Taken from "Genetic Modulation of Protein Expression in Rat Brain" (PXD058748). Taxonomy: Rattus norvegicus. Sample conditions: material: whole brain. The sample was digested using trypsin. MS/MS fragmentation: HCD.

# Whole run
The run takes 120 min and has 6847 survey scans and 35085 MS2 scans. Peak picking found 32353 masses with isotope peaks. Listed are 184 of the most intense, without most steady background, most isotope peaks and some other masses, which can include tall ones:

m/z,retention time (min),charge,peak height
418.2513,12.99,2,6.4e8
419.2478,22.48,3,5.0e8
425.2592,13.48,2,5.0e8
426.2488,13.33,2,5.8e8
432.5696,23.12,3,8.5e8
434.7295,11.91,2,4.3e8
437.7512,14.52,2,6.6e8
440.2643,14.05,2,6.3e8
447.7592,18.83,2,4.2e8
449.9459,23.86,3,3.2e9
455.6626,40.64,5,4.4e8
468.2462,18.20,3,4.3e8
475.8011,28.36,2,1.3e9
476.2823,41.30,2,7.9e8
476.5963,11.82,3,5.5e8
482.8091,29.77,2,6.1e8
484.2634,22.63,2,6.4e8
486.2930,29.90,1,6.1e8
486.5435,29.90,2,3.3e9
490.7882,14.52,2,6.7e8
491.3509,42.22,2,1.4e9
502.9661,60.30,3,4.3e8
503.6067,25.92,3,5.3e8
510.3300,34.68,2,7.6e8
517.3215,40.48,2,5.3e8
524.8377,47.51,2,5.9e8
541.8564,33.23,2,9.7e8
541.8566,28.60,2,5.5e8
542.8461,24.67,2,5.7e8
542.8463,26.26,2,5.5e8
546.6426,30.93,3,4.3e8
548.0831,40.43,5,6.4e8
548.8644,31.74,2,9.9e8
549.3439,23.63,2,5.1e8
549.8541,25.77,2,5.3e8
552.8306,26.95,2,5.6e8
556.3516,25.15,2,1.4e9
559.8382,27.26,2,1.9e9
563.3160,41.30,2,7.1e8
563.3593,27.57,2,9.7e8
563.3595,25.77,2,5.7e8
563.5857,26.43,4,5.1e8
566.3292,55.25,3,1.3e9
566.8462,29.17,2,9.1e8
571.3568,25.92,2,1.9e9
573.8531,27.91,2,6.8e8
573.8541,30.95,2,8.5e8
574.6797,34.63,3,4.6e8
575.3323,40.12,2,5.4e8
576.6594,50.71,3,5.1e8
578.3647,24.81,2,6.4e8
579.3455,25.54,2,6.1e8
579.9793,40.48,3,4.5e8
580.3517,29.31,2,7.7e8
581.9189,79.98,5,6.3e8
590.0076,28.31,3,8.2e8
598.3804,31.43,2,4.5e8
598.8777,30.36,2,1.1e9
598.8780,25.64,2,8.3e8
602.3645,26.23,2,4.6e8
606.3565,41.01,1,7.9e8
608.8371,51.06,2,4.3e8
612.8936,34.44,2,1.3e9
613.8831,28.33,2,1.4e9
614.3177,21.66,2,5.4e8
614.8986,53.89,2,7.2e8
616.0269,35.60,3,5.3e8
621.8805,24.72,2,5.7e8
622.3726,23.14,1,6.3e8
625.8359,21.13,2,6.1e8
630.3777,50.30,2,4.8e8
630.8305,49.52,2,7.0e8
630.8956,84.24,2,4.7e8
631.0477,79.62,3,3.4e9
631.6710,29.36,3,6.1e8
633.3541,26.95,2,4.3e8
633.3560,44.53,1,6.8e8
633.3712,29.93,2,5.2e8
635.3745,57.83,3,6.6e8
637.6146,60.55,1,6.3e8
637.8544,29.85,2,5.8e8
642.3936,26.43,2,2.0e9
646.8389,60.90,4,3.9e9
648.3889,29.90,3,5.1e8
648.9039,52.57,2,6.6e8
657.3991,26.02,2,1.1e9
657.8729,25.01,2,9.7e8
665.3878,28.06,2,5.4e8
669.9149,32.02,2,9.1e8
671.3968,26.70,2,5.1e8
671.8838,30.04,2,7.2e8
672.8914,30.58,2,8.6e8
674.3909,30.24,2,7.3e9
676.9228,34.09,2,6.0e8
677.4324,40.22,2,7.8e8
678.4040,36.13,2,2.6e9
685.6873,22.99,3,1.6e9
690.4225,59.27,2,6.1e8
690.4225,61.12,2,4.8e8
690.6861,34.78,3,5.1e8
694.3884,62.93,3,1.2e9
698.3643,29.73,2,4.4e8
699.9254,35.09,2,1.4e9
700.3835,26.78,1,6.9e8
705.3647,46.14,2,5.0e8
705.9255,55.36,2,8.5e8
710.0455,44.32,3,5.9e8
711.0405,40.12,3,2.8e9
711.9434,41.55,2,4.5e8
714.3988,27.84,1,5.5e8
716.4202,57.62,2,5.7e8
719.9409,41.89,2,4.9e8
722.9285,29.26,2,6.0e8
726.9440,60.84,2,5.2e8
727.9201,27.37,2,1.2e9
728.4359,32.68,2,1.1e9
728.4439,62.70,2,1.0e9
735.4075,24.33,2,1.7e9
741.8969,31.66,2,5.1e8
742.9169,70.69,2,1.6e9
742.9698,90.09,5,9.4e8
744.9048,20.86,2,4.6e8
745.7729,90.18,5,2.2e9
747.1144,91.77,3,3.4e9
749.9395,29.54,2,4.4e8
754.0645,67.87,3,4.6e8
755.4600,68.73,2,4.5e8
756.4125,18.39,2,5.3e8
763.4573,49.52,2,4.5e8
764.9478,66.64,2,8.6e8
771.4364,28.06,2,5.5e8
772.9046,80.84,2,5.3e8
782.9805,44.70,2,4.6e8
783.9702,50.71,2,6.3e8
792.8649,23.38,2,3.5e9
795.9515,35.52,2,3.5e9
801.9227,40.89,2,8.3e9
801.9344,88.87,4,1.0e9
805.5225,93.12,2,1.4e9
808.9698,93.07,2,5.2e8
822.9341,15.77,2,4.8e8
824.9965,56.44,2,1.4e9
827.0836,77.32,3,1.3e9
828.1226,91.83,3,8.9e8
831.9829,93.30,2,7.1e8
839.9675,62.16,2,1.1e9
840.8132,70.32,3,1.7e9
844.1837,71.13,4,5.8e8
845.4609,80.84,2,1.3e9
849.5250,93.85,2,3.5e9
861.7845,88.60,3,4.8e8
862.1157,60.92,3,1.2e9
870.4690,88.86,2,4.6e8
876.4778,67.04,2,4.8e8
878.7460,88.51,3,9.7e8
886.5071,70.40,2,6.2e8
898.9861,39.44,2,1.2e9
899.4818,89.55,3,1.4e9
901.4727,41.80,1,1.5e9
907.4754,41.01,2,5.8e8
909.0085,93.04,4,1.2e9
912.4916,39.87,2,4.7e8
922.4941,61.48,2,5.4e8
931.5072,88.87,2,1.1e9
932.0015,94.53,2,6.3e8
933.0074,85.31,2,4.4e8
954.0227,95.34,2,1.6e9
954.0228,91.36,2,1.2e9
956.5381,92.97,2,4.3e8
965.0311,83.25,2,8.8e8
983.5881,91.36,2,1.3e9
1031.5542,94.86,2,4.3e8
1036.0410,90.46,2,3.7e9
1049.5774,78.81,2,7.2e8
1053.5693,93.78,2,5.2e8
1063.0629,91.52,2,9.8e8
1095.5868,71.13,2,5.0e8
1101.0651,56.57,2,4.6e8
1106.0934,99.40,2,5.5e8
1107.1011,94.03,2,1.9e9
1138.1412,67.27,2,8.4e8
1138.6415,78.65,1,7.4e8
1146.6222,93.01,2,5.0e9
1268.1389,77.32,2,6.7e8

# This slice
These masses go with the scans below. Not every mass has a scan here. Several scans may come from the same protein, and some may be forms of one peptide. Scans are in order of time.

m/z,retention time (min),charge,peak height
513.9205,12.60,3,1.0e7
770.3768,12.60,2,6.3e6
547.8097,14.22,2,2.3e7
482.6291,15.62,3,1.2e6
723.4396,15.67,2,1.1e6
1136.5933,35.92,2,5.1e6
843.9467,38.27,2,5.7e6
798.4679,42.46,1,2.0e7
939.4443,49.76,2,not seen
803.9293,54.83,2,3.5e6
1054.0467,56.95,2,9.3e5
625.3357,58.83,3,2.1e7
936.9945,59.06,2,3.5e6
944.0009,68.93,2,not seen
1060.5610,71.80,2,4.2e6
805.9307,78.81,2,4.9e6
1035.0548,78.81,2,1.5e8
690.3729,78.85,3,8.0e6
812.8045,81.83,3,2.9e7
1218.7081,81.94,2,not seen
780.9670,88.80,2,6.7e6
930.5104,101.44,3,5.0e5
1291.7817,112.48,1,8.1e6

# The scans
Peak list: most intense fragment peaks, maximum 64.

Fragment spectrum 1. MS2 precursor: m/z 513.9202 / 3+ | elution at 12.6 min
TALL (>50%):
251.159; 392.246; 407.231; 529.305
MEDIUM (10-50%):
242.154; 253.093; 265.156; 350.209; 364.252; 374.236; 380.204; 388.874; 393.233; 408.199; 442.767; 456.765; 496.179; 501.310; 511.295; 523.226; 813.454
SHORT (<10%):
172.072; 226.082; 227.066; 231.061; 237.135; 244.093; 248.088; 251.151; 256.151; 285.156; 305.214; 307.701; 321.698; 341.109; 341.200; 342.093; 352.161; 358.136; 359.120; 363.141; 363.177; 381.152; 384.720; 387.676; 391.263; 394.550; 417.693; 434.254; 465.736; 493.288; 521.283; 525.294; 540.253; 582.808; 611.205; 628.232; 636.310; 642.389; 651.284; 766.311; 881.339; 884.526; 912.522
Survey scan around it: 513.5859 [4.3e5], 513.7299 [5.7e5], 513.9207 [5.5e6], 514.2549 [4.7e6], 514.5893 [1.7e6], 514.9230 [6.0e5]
Ions assigned: 172.072 -> internal-GN, 231.061 -> y2-NH3, 237.135 -> internal-VH, 244.093 -> internal-DQ, 248.088 -> y2, 251.151 -> internal-HL, 253.093 -> internal-HD, 256.151 -> b2-H2O^2+, 265.156 -> b2^2+, 285.156 -> internal-LGN, 305.214 -> intact tag, 321.698 -> b3^2+, 341.200 -> b4-H2O^2+, 350.209 -> b4^2+, 352.161 -> internal-VHD, 358.136 -> y3-H2O, 359.120 -> y3-NH3, 364.252 -> a1, 381.152 -> internal-HDQ, 392.246 -> b1, 407.231 -> b5^2+, 408.199 -> internal-GNVH, 456.765 -> b6^2+, 496.179 -> internal-HDQD, 501.310 -> a2, 511.295 -> b2-H2O, 525.294 -> b7^2+, 529.305 -> b2, 582.808 -> b8^2+, 611.205 -> y5-NH3, 628.232 -> y5, 642.389 -> b3, 813.454 -> b5, 881.339 -> y8-NH3, 884.526 -> a6, 912.522 -> b6
Putative peptide: [TMTpro]-SHLGNVHDQDN (prob. 99%)
Protein: PEST proteolytic signal-containing nuclear protein (Pcnp, Q7TP40)

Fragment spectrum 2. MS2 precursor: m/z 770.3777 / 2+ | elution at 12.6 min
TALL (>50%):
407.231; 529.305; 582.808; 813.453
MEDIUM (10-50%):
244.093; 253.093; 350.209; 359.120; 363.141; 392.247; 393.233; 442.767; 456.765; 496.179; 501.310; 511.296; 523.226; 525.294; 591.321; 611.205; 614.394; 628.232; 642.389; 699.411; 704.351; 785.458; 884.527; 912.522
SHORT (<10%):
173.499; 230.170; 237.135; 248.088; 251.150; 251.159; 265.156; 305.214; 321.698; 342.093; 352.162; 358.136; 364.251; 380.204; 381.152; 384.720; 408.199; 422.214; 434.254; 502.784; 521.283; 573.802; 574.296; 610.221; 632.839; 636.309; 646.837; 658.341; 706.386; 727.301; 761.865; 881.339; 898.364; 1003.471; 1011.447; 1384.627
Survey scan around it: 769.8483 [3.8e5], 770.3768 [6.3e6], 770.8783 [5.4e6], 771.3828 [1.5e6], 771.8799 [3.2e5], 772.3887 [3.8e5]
The same neutral mass as scan 1, in a different charge state and at about the same time. Recurring here: scan 1's b5, b5^2+, b6, b6^2+, b7^2+, b8^2+, y2 and y5.
Ions assigned: 237.135 -> internal-VH, 244.093 -> internal-DQ, 248.088 -> y2, 251.150 -> internal-HL, 253.093 -> internal-HD, 305.214 -> intact tag, 352.162 -> internal-VHD, 358.136 -> y3-H2O, 359.120 -> y3-NH3, 364.251 -> a1, 381.152 -> internal-HDQ, 392.247 -> b1, 407.231 -> b5^2+, 408.199 -> internal-GNVH, 422.214 -> internal-HLGN, 456.765 -> b6^2+, 496.179 -> internal-HDQD, 501.310 -> a2, 511.296 -> b2-H2O, 525.294 -> b7^2+, 529.305 -> b2, 573.802 -> b8-H2O^2+, 574.296 -> b8-NH3^2+, 582.808 -> b8^2+, 610.221 -> y5-H2O, 611.205 -> y5-NH3, 614.394 -> a3, 628.232 -> y5, 642.389 -> b3, 646.837 -> b9^2+, 699.411 -> b4, 704.351 -> b10^2+, 727.301 -> y6, 761.865 -> precursor-NH3^2+, 785.458 -> a5, 813.453 -> b5, 881.339 -> y8-NH3, 884.527 -> a6, 898.364 -> y8, 912.522 -> b6, 1011.447 -> y9
Putative peptide: [TMTpro]-SHLGNVHDQDN (prob. 99%)
Protein: PEST proteolytic signal-containing nuclear protein (Pcnp, Q7TP40)

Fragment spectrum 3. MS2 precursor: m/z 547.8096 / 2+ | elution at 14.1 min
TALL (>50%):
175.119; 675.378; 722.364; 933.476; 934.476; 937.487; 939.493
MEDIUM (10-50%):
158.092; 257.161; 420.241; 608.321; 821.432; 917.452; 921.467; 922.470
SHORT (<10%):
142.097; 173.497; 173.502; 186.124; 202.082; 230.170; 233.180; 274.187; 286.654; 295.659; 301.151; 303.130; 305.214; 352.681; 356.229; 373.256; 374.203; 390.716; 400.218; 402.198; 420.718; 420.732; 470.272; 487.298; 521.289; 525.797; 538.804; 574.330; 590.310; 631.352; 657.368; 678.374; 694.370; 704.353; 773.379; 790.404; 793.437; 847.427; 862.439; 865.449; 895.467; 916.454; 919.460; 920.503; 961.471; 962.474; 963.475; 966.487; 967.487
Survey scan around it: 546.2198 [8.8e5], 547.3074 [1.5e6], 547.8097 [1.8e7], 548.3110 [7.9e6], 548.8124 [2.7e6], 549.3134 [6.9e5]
Ions assigned: 158.092 -> y1-NH3, 175.119 -> y1, 202.082 -> internal-SN, 257.161 -> y2-NH3, 274.187 -> y2, 301.151 -> internal-SNV, 303.130 -> internal-TSN, 305.214 -> intact tag, 356.229 -> y3-NH3, 373.256 -> y3, 400.218 -> internal-SNVV, 402.198 -> internal-TSNV, 420.241 -> b1, 470.272 -> y4-NH3, 487.298 -> y4, 521.289 -> b2, 538.804 -> precursor-H2O^2+, 574.330 -> y5, 590.310 -> b3-H2O, 608.321 -> b3, 657.368 -> y6-H2O, 675.378 -> y6, 694.370 -> a4, 704.353 -> b4-H2O, 722.364 -> b4, 793.437 -> a5, 821.432 -> b5, 920.503 -> b6
Putative peptide: [TMTpro]-DTSNVVR (prob. 99%)
Protein: CaM kinase-like vesicle-associated protein (Camkv, Q63092)

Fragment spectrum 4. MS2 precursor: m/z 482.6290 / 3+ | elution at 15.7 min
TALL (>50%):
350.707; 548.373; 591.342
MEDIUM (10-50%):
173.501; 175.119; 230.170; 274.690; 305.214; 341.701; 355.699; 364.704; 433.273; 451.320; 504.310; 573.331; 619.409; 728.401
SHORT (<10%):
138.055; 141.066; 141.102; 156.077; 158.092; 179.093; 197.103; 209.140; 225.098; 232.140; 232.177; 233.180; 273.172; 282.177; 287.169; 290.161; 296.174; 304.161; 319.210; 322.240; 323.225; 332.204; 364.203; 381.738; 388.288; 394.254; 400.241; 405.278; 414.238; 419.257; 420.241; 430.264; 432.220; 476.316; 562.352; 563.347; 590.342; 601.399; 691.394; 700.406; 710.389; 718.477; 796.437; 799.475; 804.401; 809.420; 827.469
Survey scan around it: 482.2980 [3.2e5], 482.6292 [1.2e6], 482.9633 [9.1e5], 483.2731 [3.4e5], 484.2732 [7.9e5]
Ions assigned: 197.103 -> internal-SH-CO, 225.098 -> internal-SH, 274.690 -> y2^2+, 305.214 -> intact tag, 355.699 -> b4-H2O^2+, 364.704 -> b4^2+, 405.278 -> a1, 414.238 -> b5^2+, 433.273 -> b1, 451.320 -> y1, 476.316 -> a2, 504.310 -> b2, 548.373 -> y2, 563.347 -> a3, 573.331 -> b3-H2O, 591.342 -> b3, 601.399 -> y3-H2O, 619.409 -> y3, 700.406 -> a4, 710.389 -> b4-H2O, 718.477 -> y4, 728.401 -> b4, 799.475 -> a5, 827.469 -> b5
Putative peptide: [TMTpro]-QASHVAPK[TMTpro] (prob. 99%)
Protein: Ceruloplasmin (Cp, P13635)

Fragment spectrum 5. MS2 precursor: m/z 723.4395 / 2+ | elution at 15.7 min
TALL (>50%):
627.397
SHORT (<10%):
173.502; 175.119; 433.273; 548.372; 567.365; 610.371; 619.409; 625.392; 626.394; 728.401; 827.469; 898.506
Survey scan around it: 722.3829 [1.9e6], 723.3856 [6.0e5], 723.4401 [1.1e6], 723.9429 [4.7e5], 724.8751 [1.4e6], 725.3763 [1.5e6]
Same neutral mass as scan 4, in a different charge state and at about the same time. The peaks in common include that scan's b1, b4, b5, y2 and y3.
Ions assigned: 433.273 -> b1, 548.372 -> y2, 619.409 -> y3, 728.401 -> b4, 827.469 -> b5, 898.506 -> b6
Putative peptide: [TMTpro]-QASHVAPK[TMTpro] (prob. 90%)
Protein: Ceruloplasmin (Cp, P13635)

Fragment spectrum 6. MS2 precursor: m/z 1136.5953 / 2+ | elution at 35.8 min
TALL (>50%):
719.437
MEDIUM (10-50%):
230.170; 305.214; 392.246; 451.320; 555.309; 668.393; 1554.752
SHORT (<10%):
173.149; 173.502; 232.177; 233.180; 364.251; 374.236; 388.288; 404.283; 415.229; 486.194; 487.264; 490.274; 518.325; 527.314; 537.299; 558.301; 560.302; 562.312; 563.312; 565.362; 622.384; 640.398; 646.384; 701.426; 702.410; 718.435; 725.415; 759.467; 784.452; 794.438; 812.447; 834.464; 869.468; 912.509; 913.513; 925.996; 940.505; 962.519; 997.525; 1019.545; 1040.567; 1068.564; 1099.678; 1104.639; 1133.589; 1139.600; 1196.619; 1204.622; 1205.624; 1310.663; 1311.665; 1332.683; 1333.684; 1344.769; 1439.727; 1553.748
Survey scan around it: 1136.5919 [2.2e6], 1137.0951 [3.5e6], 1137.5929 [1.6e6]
Ions assigned: 305.214 -> intact tag, 364.251 -> a1, 392.246 -> b1, 451.320 -> y1, 527.314 -> a2, 537.299 -> b2-H2O, 555.309 -> b2, 565.362 -> y2, 622.384 -> y3, 640.398 -> a3, 668.393 -> b3, 701.426 -> y4-H2O, 702.410 -> y4-NH3, 719.437 -> y4, 725.415 -> b4, 784.452 -> a5, 794.438 -> b5-H2O, 812.447 -> b5, 834.464 -> y5, 869.468 -> b6, 912.509 -> a7, 940.505 -> b7, 962.519 -> y7, 997.525 -> b8, 1019.545 -> y8, 1040.567 -> a9, 1068.564 -> b9, 1133.589 -> y10, 1139.600 -> b10, 1196.619 -> b11, 1204.622 -> y11, 1310.663 -> b13, 1311.665 -> b13 M+1, 1332.683 -> y13, 1333.684 -> y13 M+1, 1553.748 -> b16
Putative peptide: [TMTpro]-SYLGSGAGAAGGGGADPGNK[TMTpro] (prob. 99%)
Protein: Transcription factor YY2 (Yy1, Q8CHJ4)

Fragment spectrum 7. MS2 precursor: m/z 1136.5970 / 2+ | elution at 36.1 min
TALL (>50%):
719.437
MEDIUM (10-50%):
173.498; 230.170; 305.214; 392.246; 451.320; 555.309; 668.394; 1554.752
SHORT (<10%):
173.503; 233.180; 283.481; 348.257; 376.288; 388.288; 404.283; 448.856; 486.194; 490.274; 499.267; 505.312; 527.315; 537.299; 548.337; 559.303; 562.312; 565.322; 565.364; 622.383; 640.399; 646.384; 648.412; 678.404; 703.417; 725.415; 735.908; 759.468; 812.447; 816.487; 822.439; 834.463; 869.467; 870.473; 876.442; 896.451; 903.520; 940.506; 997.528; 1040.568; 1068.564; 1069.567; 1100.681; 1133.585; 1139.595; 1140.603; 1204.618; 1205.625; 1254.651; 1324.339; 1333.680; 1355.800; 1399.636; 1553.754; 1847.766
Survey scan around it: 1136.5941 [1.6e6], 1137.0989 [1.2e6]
Same precursor as scan 6 and at about the same time. Shared peaks include scan 6's b16, y1, y2, y3, y4, y5, y10 and y11.
Ions assigned: 305.214 -> intact tag, 392.246 -> b1, 451.320 -> y1, 527.315 -> a2, 537.299 -> b2-H2O, 548.337 -> y2-NH3, 555.309 -> b2, 565.364 -> y2, 622.383 -> y3, 640.399 -> a3, 668.394 -> b3, 719.437 -> y4, 725.415 -> b4, 812.447 -> b5, 834.463 -> y5, 869.467 -> b6, 870.473 -> b6 M+1, 940.506 -> b7, 997.528 -> b8, 1040.568 -> a9, 1068.564 -> b9, 1069.567 -> b9 M+1, 1133.585 -> y10, 1139.595 -> b10, 1204.618 -> y11, 1205.625 -> y11 M+1, 1553.754 -> b16
Putative peptide: [TMTpro]-SYLGSGAGAAGGGGADPGNK[TMTpro] (prob. 99%)
Protein: Transcription factor YY2 (Yy1, Q8CHJ4)

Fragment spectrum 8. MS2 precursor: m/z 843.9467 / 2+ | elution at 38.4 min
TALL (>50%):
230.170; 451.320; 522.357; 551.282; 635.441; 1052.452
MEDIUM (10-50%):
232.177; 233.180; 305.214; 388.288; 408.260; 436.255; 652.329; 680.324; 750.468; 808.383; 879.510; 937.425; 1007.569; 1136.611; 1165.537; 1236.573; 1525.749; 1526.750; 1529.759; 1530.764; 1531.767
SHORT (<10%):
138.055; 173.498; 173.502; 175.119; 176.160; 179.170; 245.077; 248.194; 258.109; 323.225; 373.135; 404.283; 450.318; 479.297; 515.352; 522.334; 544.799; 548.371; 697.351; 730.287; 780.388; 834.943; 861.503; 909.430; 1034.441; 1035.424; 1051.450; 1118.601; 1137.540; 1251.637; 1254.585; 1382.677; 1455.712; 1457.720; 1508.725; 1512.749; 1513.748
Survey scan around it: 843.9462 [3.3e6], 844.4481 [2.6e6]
Ions assigned: 245.077 -> internal-DE, 258.109 -> internal-EQ, 305.214 -> intact tag, 373.135 -> internal-DEQ, 408.260 -> a1, 436.255 -> b1, 451.320 -> y1, 522.357 -> y2, 551.282 -> b2, 635.441 -> y3, 652.329 -> a3, 680.324 -> b3, 750.468 -> y4, 780.388 -> a4, 808.383 -> b4, 834.943 -> precursor-H2O^2+, 861.503 -> y5-H2O, 879.510 -> y5, 909.430 -> a5, 937.425 -> b5, 1007.569 -> y6, 1034.441 -> b6-H2O, 1035.424 -> b6-NH3, 1052.452 -> b6, 1118.601 -> y7-H2O, 1136.611 -> y7, 1137.540 -> a7, 1165.537 -> b7, 1236.573 -> b8, 1251.637 -> y8
Putative peptide: [TMTpro]-MDEQEDLAK[TMTpro] (prob. 99%)
Protein: Dishevelled associated activator of morphogenesis 2 (Daam2, A0A0G2K988)

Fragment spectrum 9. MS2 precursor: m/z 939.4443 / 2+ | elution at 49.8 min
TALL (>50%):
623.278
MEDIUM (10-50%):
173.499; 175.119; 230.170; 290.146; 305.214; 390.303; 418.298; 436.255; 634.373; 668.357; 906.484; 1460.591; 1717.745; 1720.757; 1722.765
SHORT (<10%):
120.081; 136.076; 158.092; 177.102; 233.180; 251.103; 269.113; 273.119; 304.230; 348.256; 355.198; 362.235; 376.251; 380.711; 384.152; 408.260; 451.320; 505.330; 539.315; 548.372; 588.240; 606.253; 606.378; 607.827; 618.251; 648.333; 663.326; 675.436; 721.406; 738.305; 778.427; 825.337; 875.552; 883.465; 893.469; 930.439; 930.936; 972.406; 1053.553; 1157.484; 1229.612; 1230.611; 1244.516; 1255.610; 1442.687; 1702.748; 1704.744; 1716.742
Ions assigned: 120.081 -> imm(F), 158.092 -> y1-NH3, 175.119 -> y1, 273.119 -> y2-NH3, 290.146 -> y2, 305.214 -> intact tag, 390.303 -> a1, 418.298 -> b1, 505.330 -> b2, 606.253 -> y5-NH3, 606.378 -> a3, 623.278 -> y5, 634.373 -> b3, 721.406 -> b4, 738.305 -> y6, 778.427 -> b5, 825.337 -> y7, 906.484 -> b6, 930.439 -> precursor-H2O^2+, 930.936 -> precursor-NH3^2+, 972.406 -> y8, 1053.553 -> b7, 1157.484 -> y10, 1244.516 -> y11, 1255.610 -> b9, 1442.687 -> b11-NH3, 1460.591 -> y13
Putative peptide: [TMTpro]-ISESGQFSDGFEDR (prob. 99%)
Protein: Transmembrane protein 163 (Tmem163, A9CMA6)

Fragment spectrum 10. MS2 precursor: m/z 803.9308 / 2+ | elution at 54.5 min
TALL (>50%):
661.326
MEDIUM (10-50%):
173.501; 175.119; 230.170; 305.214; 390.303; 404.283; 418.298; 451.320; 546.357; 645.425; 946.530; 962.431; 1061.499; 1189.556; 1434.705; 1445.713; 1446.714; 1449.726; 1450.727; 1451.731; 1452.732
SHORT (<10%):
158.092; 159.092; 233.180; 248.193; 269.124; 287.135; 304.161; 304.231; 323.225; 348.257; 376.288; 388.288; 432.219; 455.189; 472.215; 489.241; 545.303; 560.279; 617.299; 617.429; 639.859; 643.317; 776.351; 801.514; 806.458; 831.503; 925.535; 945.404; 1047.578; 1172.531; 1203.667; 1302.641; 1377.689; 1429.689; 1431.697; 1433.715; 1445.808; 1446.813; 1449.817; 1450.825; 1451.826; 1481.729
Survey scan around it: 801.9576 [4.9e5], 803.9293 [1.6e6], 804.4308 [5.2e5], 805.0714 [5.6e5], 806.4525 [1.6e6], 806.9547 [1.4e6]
Ions assigned: 158.092 -> y1-NH3, 159.092 -> imm(W), 175.119 -> y1, 287.135 -> y2-NH3, 304.161 -> y2, 305.214 -> intact tag, 390.303 -> a1, 418.298 -> b1, 432.219 -> y3, 472.215 -> y4-NH3, 489.241 -> y4, 546.357 -> b2, 560.279 -> y5, 617.429 -> a3, 643.317 -> y6-H2O, 645.425 -> b3, 661.326 -> y6, 776.351 -> y7, 831.503 -> b4, 945.404 -> y8-NH3, 946.530 -> b5, 962.431 -> y8, 1047.578 -> b6, 1061.499 -> y9, 1172.531 -> y10-NH3, 1189.556 -> y10
Putative peptide: [TMTpro]-LQVWDTAGQER (prob. 99%)
Protein: Ras-related protein Rab-13 (Rab13, P35286)

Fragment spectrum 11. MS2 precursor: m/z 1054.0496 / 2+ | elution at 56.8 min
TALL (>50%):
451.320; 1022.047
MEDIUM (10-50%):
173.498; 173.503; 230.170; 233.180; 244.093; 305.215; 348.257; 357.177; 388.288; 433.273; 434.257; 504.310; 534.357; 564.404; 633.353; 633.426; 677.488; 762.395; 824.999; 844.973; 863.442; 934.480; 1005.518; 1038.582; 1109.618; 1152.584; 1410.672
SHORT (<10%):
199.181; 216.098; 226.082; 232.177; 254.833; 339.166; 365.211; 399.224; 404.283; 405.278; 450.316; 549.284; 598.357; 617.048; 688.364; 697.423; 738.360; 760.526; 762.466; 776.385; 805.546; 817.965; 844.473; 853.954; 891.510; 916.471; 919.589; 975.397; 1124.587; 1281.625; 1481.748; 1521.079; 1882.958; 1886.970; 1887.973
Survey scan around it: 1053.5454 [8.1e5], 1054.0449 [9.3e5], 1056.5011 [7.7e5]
Ions assigned: 305.215 -> intact tag, 405.278 -> a1, 433.273 -> b1, 451.320 -> y1, 504.310 -> b2, 534.357 -> y2-CH4SO, 598.357 -> y2, 633.353 -> b3, 633.426 -> y3-CH4SO, 697.423 -> y3, 762.395 -> b4, 762.466 -> y4-CH4SO, 863.442 -> b5, 891.510 -> y5-CH4SO, 916.471 -> b6-H2O, 934.480 -> b6, 1005.518 -> b7, 1022.047 -> precursor-CH4SO^2+, 1038.582 -> y6-CH4SO, 1109.618 -> y7-CH4SO, 1124.587 -> a8, 1152.584 -> b8, 1281.625 -> b9, 1410.672 -> b10
Putative peptide: [TMTpro]-QAEETAAFEEVM[Oxidation]K[TMTpro] (prob. 99%)
Protein: CREB-regulated transcription coactivator 1 (Crtc1, Q157S1)

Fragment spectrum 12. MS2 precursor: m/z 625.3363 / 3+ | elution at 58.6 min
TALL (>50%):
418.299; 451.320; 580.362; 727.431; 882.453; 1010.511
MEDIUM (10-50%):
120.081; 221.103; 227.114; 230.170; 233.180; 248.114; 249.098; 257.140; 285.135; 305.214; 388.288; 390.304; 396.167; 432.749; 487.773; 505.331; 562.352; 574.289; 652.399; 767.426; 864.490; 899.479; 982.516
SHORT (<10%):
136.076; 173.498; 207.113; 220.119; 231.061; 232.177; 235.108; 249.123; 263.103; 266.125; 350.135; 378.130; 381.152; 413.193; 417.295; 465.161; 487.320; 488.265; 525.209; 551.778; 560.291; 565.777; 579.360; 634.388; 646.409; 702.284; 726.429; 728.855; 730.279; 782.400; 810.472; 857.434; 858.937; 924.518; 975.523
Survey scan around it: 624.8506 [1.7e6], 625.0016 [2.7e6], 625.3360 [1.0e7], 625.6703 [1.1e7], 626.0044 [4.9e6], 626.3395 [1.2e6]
Ions assigned: 120.081 -> imm(F), 207.113 -> internal-SF-CO, 231.061 -> internal-DD, 235.108 -> internal-SF, 257.140 -> internal-HF-CO, 263.103 -> internal-FD, 266.125 -> internal-QH, 285.135 -> internal-HF, 305.214 -> intact tag, 350.135 -> internal-SFD, 378.130 -> internal-FDD, 381.152 -> internal-DQH, 390.304 -> a1, 413.193 -> internal-QHF, 418.299 -> b1, 432.749 -> y4^2+, 451.320 -> y1, 465.161 -> internal-SFDD, 487.320 -> b2-H2O, 487.773 -> y5-H2O^2+, 488.265 -> y5-NH3^2+, 505.331 -> b2, 562.352 -> y2-H2O, 565.777 -> b7-NH3^2+, 574.289 -> b7^2+, 580.362 -> y2, 634.388 -> b3-H2O, 652.399 -> b3, 727.431 -> y3, 728.855 -> y9^2+, 767.426 -> b4, 864.490 -> y4, 882.453 -> b5, 975.523 -> y5-NH3, 982.516 -> a6, 1010.511 -> b6
Putative peptide: [TMTpro]-ISFDDQHFEK[TMTpro] (prob. 99%)
Protein: Kinesin-like protein KIF1A (Kif1a, F1M4A4)

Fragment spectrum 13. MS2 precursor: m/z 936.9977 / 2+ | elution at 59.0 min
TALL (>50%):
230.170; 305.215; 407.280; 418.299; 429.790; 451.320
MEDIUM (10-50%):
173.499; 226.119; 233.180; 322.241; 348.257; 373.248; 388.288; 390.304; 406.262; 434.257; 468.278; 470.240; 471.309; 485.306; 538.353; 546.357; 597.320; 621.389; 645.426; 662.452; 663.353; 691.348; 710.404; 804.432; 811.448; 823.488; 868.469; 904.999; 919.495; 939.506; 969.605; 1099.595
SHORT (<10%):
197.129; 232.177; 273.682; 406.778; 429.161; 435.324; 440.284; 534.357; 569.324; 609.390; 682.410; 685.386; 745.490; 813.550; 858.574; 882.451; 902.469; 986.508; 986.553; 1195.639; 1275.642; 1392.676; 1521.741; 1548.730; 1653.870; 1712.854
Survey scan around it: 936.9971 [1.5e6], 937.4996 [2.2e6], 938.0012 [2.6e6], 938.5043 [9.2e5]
Ions assigned: 305.215 -> intact tag, 406.262 -> a1, 434.257 -> b1, 451.320 -> y1, 534.357 -> y2-CH4SO, 569.324 -> a2, 597.320 -> b2, 621.389 -> y3-CH4SO, 682.410 -> a3, 685.386 -> y3, 710.404 -> b3, 823.488 -> b4, 904.999 -> precursor-CH4SO^2+, 986.508 -> y6-CH4SO, 986.553 -> b5, 1099.595 -> y7-CH4SO, 1275.642 -> b8
Putative peptide: [TMTpro]-EYILYSDSM[Oxidation]K[TMTpro] (prob. 99%)
Protein: Sorting nexin-30 (Snx30, A0A0G2JUF2)

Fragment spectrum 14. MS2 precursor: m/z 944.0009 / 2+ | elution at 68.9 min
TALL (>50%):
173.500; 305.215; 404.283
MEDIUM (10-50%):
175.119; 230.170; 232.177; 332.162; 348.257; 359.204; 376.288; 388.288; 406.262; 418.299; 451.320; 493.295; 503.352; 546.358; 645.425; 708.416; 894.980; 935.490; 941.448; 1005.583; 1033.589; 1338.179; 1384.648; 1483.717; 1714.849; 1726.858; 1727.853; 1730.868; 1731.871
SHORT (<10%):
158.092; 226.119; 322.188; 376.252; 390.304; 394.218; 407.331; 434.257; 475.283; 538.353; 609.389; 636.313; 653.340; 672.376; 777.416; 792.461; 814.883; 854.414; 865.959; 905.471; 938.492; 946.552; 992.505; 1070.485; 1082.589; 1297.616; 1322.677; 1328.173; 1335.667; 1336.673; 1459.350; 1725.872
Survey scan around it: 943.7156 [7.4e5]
Ions assigned: 158.092 -> y1-NH3, 175.119 -> y1, 305.215 -> intact tag, 322.188 -> y2, 332.162 -> internal-PYA, 376.288 -> a1, 404.283 -> b1, 503.352 -> b2, 636.313 -> y5-NH3, 653.340 -> y5, 854.414 -> y7, 935.490 -> precursor-NH3^2+, 941.448 -> y8, 946.552 -> b6, 1005.583 -> a7, 1033.589 -> b7, 1070.485 -> y9, 1297.616 -> y11, 1384.648 -> y12, 1483.717 -> y13
Putative peptide: [TMTpro]-VVSNLESNSPYAFR (prob. 99%)
Protein: RING-type E3 ubiquitin transferase (Trim36, F1LY63)

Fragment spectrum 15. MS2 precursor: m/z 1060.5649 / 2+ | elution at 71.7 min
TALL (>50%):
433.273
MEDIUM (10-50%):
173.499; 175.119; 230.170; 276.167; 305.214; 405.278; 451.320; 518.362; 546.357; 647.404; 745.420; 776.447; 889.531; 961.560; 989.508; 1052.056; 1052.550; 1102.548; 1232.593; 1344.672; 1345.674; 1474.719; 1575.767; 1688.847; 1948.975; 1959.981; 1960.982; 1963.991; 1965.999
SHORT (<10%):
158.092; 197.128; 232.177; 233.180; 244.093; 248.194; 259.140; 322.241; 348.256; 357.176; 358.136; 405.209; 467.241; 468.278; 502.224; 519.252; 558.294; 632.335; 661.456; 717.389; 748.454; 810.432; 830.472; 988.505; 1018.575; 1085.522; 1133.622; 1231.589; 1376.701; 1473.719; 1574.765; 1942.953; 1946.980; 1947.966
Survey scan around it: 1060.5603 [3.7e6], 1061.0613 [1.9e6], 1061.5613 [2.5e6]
Ions assigned: 158.092 -> y1-NH3, 175.119 -> y1, 244.093 -> internal-EN, 259.140 -> y2-NH3, 276.167 -> y2, 305.214 -> intact tag, 357.176 -> internal-LEN, 358.136 -> internal-ENGG, 405.209 -> y3, 405.278 -> a1, 433.273 -> b1, 502.224 -> y4-NH3, 518.362 -> a2, 519.252 -> y4, 546.357 -> b2, 632.335 -> y5, 647.404 -> b3, 745.420 -> y6, 748.454 -> a4, 776.447 -> b4, 889.531 -> b5, 988.505 -> y9, 989.508 -> y9 M+1, 1018.575 -> b6, 1052.056 -> precursor-NH3^2+, 1052.550 -> precursor-NH3^2+ M+1, 1085.522 -> y10-NH3, 1102.548 -> y10, 1231.589 -> y11, 1344.672 -> y12, 1473.719 -> y13, 1474.719 -> y13 M+1, 1574.765 -> y14
Putative peptide: [TMTpro]-QITELENGGEILNETR (prob. 99%)
Protein: Glutamyl-tRNA(Gln) amidotransferase subunit B, mitochondrial (Gatb, A6J5Y1)

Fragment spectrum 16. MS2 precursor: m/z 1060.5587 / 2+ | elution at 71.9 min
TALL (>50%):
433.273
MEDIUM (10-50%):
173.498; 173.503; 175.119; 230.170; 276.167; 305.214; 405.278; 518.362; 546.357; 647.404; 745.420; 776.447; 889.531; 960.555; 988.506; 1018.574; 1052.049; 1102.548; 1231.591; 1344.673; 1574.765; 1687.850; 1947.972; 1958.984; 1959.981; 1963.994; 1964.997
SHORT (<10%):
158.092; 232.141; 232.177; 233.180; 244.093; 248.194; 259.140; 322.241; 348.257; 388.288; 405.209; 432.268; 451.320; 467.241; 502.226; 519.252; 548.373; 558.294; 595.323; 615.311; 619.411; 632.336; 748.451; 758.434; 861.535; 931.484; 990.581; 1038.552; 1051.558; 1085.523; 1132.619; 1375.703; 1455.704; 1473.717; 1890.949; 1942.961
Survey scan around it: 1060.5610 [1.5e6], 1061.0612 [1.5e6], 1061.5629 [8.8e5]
Same precursor as scan 15 and at about the same time. Recurring here: scan 15's y5, y6, y9, y10, y11, y12, y13 and y14.
Ions assigned: 158.092 -> y1-NH3, 175.119 -> y1, 244.093 -> internal-EN, 259.140 -> y2-NH3, 276.167 -> y2, 305.214 -> intact tag, 405.209 -> y3, 405.278 -> a1, 433.273 -> b1, 502.226 -> y4-NH3, 518.362 -> a2, 519.252 -> y4, 546.357 -> b2, 615.311 -> y5-NH3, 619.411 -> a3, 632.336 -> y5, 647.404 -> b3, 745.420 -> y6, 748.451 -> a4, 758.434 -> b4-H2O, 776.447 -> b4, 861.535 -> a5, 889.531 -> b5, 931.484 -> y8, 988.506 -> y9, 990.581 -> a6, 1018.574 -> b6, 1051.558 -> precursor-H2O^2+, 1052.049 -> precursor-NH3^2+, 1085.523 -> y10-NH3, 1102.548 -> y10, 1132.619 -> b7, 1231.591 -> y11, 1344.673 -> y12, 1375.703 -> b10, 1455.704 -> y13-H2O, 1473.717 -> y13, 1574.765 -> y14, 1687.850 -> y15
Putative peptide: [TMTpro]-QITELENGGEILNETR (prob. 99%)
Protein: Glutamyl-tRNA(Gln) amidotransferase subunit B, mitochondrial (Gatb, A6J5Y1)

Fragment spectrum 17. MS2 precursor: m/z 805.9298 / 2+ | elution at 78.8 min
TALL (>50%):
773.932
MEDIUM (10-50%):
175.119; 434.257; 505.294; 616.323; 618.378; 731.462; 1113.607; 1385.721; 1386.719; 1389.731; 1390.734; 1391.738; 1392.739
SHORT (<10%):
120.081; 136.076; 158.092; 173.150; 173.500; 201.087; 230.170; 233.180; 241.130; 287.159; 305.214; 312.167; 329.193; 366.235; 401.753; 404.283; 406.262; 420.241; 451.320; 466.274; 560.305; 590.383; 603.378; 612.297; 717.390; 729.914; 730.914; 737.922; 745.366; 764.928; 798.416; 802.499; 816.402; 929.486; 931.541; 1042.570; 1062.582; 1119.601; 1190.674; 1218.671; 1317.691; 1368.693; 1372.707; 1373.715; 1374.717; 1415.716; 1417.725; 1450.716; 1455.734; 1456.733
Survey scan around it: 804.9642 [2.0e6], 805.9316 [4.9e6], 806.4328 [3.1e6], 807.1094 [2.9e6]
Ions assigned: 158.092 -> y1-NH3, 175.119 -> y1, 305.214 -> intact tag, 329.193 -> y3-CH4SO, 406.262 -> a1, 434.257 -> b1, 505.294 -> b2, 590.383 -> a3, 616.323 -> y6-CH4SO, 618.378 -> b3, 731.462 -> b4, 745.366 -> y7-CH4SO, 773.932 -> precursor-CH4SO^2+, 802.499 -> b5, 816.402 -> y8-CH4SO, 929.486 -> y9-CH4SO, 931.541 -> b6, 1042.570 -> y10-CH4SO, 1062.582 -> b7, 1113.607 -> y11-CH4SO, 1119.601 -> b8, 1190.674 -> a9, 1218.671 -> b9
Putative peptide: [TMTpro]-EALLAEMGVAM[Oxidation]R (prob. 99%)
Protein: Kinesin-like protein KIF1A (Kif1a, F1M4A4)

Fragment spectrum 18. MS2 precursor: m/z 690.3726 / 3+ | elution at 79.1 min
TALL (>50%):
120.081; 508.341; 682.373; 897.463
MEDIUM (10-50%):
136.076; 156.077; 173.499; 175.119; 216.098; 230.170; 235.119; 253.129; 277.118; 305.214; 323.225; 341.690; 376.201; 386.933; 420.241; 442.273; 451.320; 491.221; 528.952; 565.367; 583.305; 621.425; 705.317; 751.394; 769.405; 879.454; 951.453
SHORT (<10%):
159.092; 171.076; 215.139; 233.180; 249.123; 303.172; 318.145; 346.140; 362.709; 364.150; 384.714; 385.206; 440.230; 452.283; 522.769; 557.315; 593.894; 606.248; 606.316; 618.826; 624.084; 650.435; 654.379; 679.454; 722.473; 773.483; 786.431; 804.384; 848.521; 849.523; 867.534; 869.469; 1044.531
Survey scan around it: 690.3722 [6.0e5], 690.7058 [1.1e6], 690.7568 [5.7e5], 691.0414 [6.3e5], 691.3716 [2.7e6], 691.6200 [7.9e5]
Ions assigned: 120.081 -> imm(F), 136.076 -> imm(Y), 215.139 -> internal-TL, 216.098 -> internal-SQ, 249.123 -> internal-FE-CO, 277.118 -> internal-FE, 305.214 -> intact tag, 346.140 -> internal-FES-H2O, 364.150 -> internal-FES, 420.241 -> b1, 451.320 -> y1, 508.341 -> y2, 583.305 -> b2, 621.425 -> y3, 654.379 -> a3, 682.373 -> b3, 722.473 -> y4, 751.394 -> b4-H2O, 769.405 -> b4, 869.469 -> a5, 879.454 -> b5-H2O, 897.463 -> b5, 1044.531 -> b6
Putative peptide: [TMTpro]-DYVSQFESSTLGK[TMTpro] (prob. 99%)
Protein: Apolipoprotein A-I (Apoa1, P04639)

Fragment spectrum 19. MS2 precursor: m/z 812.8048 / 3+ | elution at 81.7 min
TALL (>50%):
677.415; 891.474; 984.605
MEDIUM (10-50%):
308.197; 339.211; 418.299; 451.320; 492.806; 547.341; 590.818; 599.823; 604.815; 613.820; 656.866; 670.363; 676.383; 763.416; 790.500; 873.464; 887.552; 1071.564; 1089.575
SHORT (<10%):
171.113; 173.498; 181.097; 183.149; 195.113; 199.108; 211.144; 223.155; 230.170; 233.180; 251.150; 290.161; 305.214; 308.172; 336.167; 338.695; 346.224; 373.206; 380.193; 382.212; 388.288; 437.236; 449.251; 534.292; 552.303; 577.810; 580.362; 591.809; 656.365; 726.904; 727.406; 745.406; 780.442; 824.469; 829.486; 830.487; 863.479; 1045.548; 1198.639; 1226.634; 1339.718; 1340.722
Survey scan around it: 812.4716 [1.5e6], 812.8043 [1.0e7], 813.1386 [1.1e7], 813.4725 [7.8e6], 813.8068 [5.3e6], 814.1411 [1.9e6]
Ions assigned: 171.113 -> internal-PT-CO, 181.097 -> internal-PT-H2O, 183.149 -> internal-IP-CO, 195.113 -> internal-PP, 199.108 -> internal-PT, 211.144 -> internal-IP, 223.155 -> internal-HL-CO, 251.150 -> internal-HL, 305.214 -> intact tag, 308.197 -> internal-IPP, 336.167 -> internal-PTH, 339.211 -> y3^2+, 418.299 -> b1, 449.251 -> internal-PTHL, 451.320 -> y1, 492.806 -> y6^2+, 534.292 -> internal-PPLPE, 547.341 -> b2, 580.362 -> y2, 604.815 -> b8-H2O^2+, 613.820 -> b8^2+, 670.363 -> b9^2+, 676.383 -> b3, 677.415 -> y3, 726.904 -> b10^2+, 727.406 -> b10^2+ M+1, 745.406 -> b4-H2O, 763.416 -> b4, 790.500 -> y4, 863.479 -> a5, 873.464 -> b5-H2O, 887.552 -> y5, 891.474 -> b5, 984.605 -> y6, 1071.564 -> b7-H2O, 1089.575 -> b7, 1198.639 -> a8, 1226.634 -> b8, 1339.718 -> b9, 1340.722 -> b9 M+1
Putative peptide: [TMTpro]-LEESQPTHLIPPLPEK[TMTpro] (prob. 99%)
Protein: Sorting nexin-30 (Snx30, A0A0G2JUF2)

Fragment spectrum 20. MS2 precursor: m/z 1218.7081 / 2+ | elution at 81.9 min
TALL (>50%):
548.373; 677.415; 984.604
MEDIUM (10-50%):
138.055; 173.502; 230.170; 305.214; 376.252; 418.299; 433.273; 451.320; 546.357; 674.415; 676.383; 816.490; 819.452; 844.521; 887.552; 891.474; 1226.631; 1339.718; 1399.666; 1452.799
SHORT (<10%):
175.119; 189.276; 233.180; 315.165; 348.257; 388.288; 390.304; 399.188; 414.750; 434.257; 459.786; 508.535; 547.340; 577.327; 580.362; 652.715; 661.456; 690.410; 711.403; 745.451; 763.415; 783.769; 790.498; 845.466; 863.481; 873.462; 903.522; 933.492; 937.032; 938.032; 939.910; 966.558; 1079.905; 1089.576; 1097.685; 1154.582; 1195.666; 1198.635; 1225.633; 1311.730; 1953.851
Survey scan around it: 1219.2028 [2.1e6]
Same neutral mass as scan 19, at another charge and at about the same time. Recurring here: that scan's b8, b9, y1, y2, y3, y4, y5 and y6.
Ions assigned: 305.214 -> intact tag, 390.304 -> a1, 418.299 -> b1, 451.320 -> y1, 547.340 -> b2, 580.362 -> y2, 674.415 -> y9^2+, 676.383 -> b3, 677.415 -> y3, 763.415 -> b4, 790.498 -> y4, 863.481 -> a5, 873.462 -> b5-H2O, 887.552 -> y5, 891.474 -> b5, 984.604 -> y6, 1089.576 -> b7, 1097.685 -> y7, 1198.635 -> a8, 1226.631 -> b8, 1311.730 -> a9, 1339.718 -> b9, 1452.799 -> b10
Putative peptide: [TMTpro]-LEESQPTHLIPPLPEK[TMTpro] (prob. 99%)
Protein: Sorting nexin-30 (Snx30, A0A0G2JUF2)
Probably mixed in: [TMTpro]-ASNLENSTYDLYTIPK[TMTpro] (2+), giving 548.373 -> y2, 577.327 -> b3, 661.456 -> y3, 690.410 -> b4, 819.452 -> b5, 933.492 -> b6, 1399.666 -> b10

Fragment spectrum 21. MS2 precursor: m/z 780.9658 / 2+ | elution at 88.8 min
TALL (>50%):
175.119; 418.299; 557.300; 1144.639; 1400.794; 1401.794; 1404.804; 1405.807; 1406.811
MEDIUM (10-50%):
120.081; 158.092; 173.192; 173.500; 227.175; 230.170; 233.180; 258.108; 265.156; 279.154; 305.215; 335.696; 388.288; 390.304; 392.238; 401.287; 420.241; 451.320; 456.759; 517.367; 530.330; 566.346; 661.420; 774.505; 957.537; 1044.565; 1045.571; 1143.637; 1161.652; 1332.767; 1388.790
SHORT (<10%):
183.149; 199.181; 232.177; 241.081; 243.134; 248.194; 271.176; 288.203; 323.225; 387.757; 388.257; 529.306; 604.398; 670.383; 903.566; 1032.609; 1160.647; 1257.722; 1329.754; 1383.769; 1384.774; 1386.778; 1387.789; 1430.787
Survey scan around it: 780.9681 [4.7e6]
Ions assigned: 158.092 -> y1-NH3, 175.119 -> y1, 271.176 -> y2-NH3, 288.203 -> y2, 305.215 -> intact tag, 390.304 -> a1, 401.287 -> y3, 418.299 -> b1, 517.367 -> b2, 530.330 -> y4, 604.398 -> b3, 661.420 -> b4, 774.505 -> b5, 957.537 -> y8, 1044.565 -> y9, 1143.637 -> y10, 1160.647 -> b8
Putative peptide: [TMTpro]-IVSGLQEEILR (prob. 99%)
Protein: SZT2 subunit of KICSTOR complex (Szt2, D3ZUQ8)

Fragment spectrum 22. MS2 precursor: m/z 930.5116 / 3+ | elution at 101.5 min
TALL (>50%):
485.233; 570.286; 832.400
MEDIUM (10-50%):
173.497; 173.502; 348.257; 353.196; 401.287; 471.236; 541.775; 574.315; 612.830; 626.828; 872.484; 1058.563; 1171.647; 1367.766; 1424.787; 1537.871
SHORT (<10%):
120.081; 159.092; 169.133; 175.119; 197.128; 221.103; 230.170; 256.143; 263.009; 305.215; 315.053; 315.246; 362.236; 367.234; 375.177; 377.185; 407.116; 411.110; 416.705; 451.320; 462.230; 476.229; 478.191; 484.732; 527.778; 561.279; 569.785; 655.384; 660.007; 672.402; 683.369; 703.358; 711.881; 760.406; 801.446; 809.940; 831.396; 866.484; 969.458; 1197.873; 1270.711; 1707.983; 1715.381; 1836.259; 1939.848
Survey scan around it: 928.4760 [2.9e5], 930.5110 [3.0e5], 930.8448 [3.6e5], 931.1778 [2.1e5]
Ions assigned: 159.092 -> imm(W), 169.133 -> internal-PV-CO, 175.119 -> y1, 197.128 -> internal-PV, 305.215 -> intact tag, 362.236 -> b1, 367.234 -> internal-LGPV, 401.287 -> y3, 476.229 -> b6-H2O^2+, 485.233 -> b6^2+, 541.775 -> b7^2+, 561.279 -> b8-H2O^2+, 570.286 -> b8^2+, 574.315 -> b3, 626.828 -> b9^2+, 672.402 -> y6, 683.369 -> b10^2+, 703.358 -> b4, 711.881 -> b11^2+, 760.406 -> b12^2+, 801.446 -> y7, 809.940 -> b13^2+, 832.400 -> b5, 866.484 -> b14^2+, 872.484 -> y8, 969.458 -> b6, 1058.563 -> y9, 1171.647 -> y10, 1270.711 -> y11, 1367.766 -> y12, 1424.787 -> y13, 1537.871 -> y14, 1707.983 -> y16
Putative peptide: [TMTpro]-GPDEEHLGILGPVIWAEVGDIIR (prob. 99%)
Protein: Ceruloplasmin (Cp, P13635)

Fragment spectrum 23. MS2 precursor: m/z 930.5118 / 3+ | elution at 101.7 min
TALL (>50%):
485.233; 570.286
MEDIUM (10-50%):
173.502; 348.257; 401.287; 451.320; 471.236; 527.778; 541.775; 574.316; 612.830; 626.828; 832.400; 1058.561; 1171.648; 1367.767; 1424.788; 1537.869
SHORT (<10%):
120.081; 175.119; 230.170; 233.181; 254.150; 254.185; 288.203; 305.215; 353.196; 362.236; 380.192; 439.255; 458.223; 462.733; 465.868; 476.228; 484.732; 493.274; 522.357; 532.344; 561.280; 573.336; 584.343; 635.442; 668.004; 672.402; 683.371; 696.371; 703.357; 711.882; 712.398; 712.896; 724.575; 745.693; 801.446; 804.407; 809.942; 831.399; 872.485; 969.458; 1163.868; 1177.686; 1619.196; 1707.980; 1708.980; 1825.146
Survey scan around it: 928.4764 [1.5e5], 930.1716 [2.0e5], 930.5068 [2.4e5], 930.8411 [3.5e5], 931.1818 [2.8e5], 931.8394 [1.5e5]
Same precursor as scan 22 and at about the same time. The peaks in common include scan 22's y7, y8, y9, y10, y12, y13, y14 and y16.
Ions assigned: 175.119 -> y1, 254.150 -> internal-GPV, 288.203 -> y2, 305.215 -> intact tag, 362.236 -> b1, 380.192 -> internal-EHL, 401.287 -> y3, 476.228 -> b6-H2O^2+, 485.233 -> b6^2+, 541.775 -> b7^2+, 561.280 -> b8-H2O^2+, 570.286 -> b8^2+, 573.336 -> y5, 574.316 -> b3, 626.828 -> b9^2+, 672.402 -> y6, 683.371 -> b10^2+, 696.371 -> internal-PVIWAE, 703.357 -> b4, 711.882 -> b11^2+, 712.896 -> y13^2+, 801.446 -> y7, 804.407 -> a5, 809.942 -> b13^2+, 832.400 -> b5, 872.485 -> y8, 969.458 -> b6, 1058.561 -> y9, 1171.648 -> y10, 1367.767 -> y12, 1424.788 -> y13, 1537.869 -> y14, 1707.980 -> y16, 1708.980 -> y16 M+1
Putative peptide: [TMTpro]-GPDEEHLGILGPVIWAEVGDIIR (prob. 99%)
Protein: Ceruloplasmin (Cp, P13635)

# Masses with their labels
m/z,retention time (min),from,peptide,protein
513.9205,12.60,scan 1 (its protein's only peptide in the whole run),[TMTpro]-SHLGNVHDQDN,Pcnp (rests on one peptide)
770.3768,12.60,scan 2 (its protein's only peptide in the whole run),[TMTpro]-SHLGNVHDQDN,Pcnp (rests on one peptide)
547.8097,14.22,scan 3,[TMTpro]-DTSNVVR,Camkv
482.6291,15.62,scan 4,[TMTpro]-QASHVAPK[TMTpro],Cp
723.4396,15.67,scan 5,[TMTpro]-QASHVAPK[TMTpro],Cp
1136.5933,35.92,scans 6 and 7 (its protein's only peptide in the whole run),[TMTpro]-SYLGSGAGAAGGGGADPGNK[TMTpro],Yy1 (rests on one peptide)
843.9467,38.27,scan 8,[TMTpro]-MDEQEDLAK[TMTpro],Daam2
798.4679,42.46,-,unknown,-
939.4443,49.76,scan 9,[TMTpro]-ISESGQFSDGFEDR,Tmem163
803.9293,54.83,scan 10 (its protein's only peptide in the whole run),[TMTpro]-LQVWDTAGQER,Rab13 (rests on one peptide)
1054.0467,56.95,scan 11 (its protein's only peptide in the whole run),[TMTpro]-QAEETAAFEEVM[Oxidation]K[TMTpro],Crtc1 (rests on one peptide)
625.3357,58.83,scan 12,[TMTpro]-ISFDDQHFEK[TMTpro],Kif1a
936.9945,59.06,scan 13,[TMTpro]-EYILYSDSM[Oxidation]K[TMTpro],Snx30
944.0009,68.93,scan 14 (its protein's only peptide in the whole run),[TMTpro]-VVSNLESNSPYAFR,Trim36 (rests on one peptide)
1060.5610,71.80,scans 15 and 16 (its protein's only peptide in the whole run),[TMTpro]-QITELENGGEILNETR,Gatb (rests on one peptide)
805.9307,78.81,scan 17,[TMTpro]-EALLAEMGVAM[Oxidation]R,Kif1a
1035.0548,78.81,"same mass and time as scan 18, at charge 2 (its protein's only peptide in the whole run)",[TMTpro]-DYVSQFESSTLGK[TMTpro],Apoa1 (rests on one peptide)
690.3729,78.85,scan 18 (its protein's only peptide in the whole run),[TMTpro]-DYVSQFESSTLGK[TMTpro],Apoa1 (rests on one peptide)
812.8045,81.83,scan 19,[TMTpro]-LEESQPTHLIPPLPEK[TMTpro],Snx30
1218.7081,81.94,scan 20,[TMTpro]-LEESQPTHLIPPLPEK[TMTpro],Snx30
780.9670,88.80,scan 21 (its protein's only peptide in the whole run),[TMTpro]-IVSGLQEEILR,Szt2 (rests on one peptide)
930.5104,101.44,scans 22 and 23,[TMTpro]-GPDEEHLGILGPVIWAEVGDIIR,Cp
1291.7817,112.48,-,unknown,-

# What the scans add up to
- Scans 4, 5, 22 and 23: 2 peptides of Ceruloplasmin (Cp, P13635). These scans cover residues 439-461 and 499-506 of its 1059 residues.
- Scans 12 and 17: 2 peptides of Kinesin-like protein KIF1A (Kif1a, F1M4A4). These scans cover residues 475-486 and 920-929 of its 1707 residues.
- Scans 13, 19 and 20: 2 peptides of Sorting nexin-30 (Snx30, A0A0G2JUF2). These scans cover residues 143-158 and 329-338 of its 470 residues.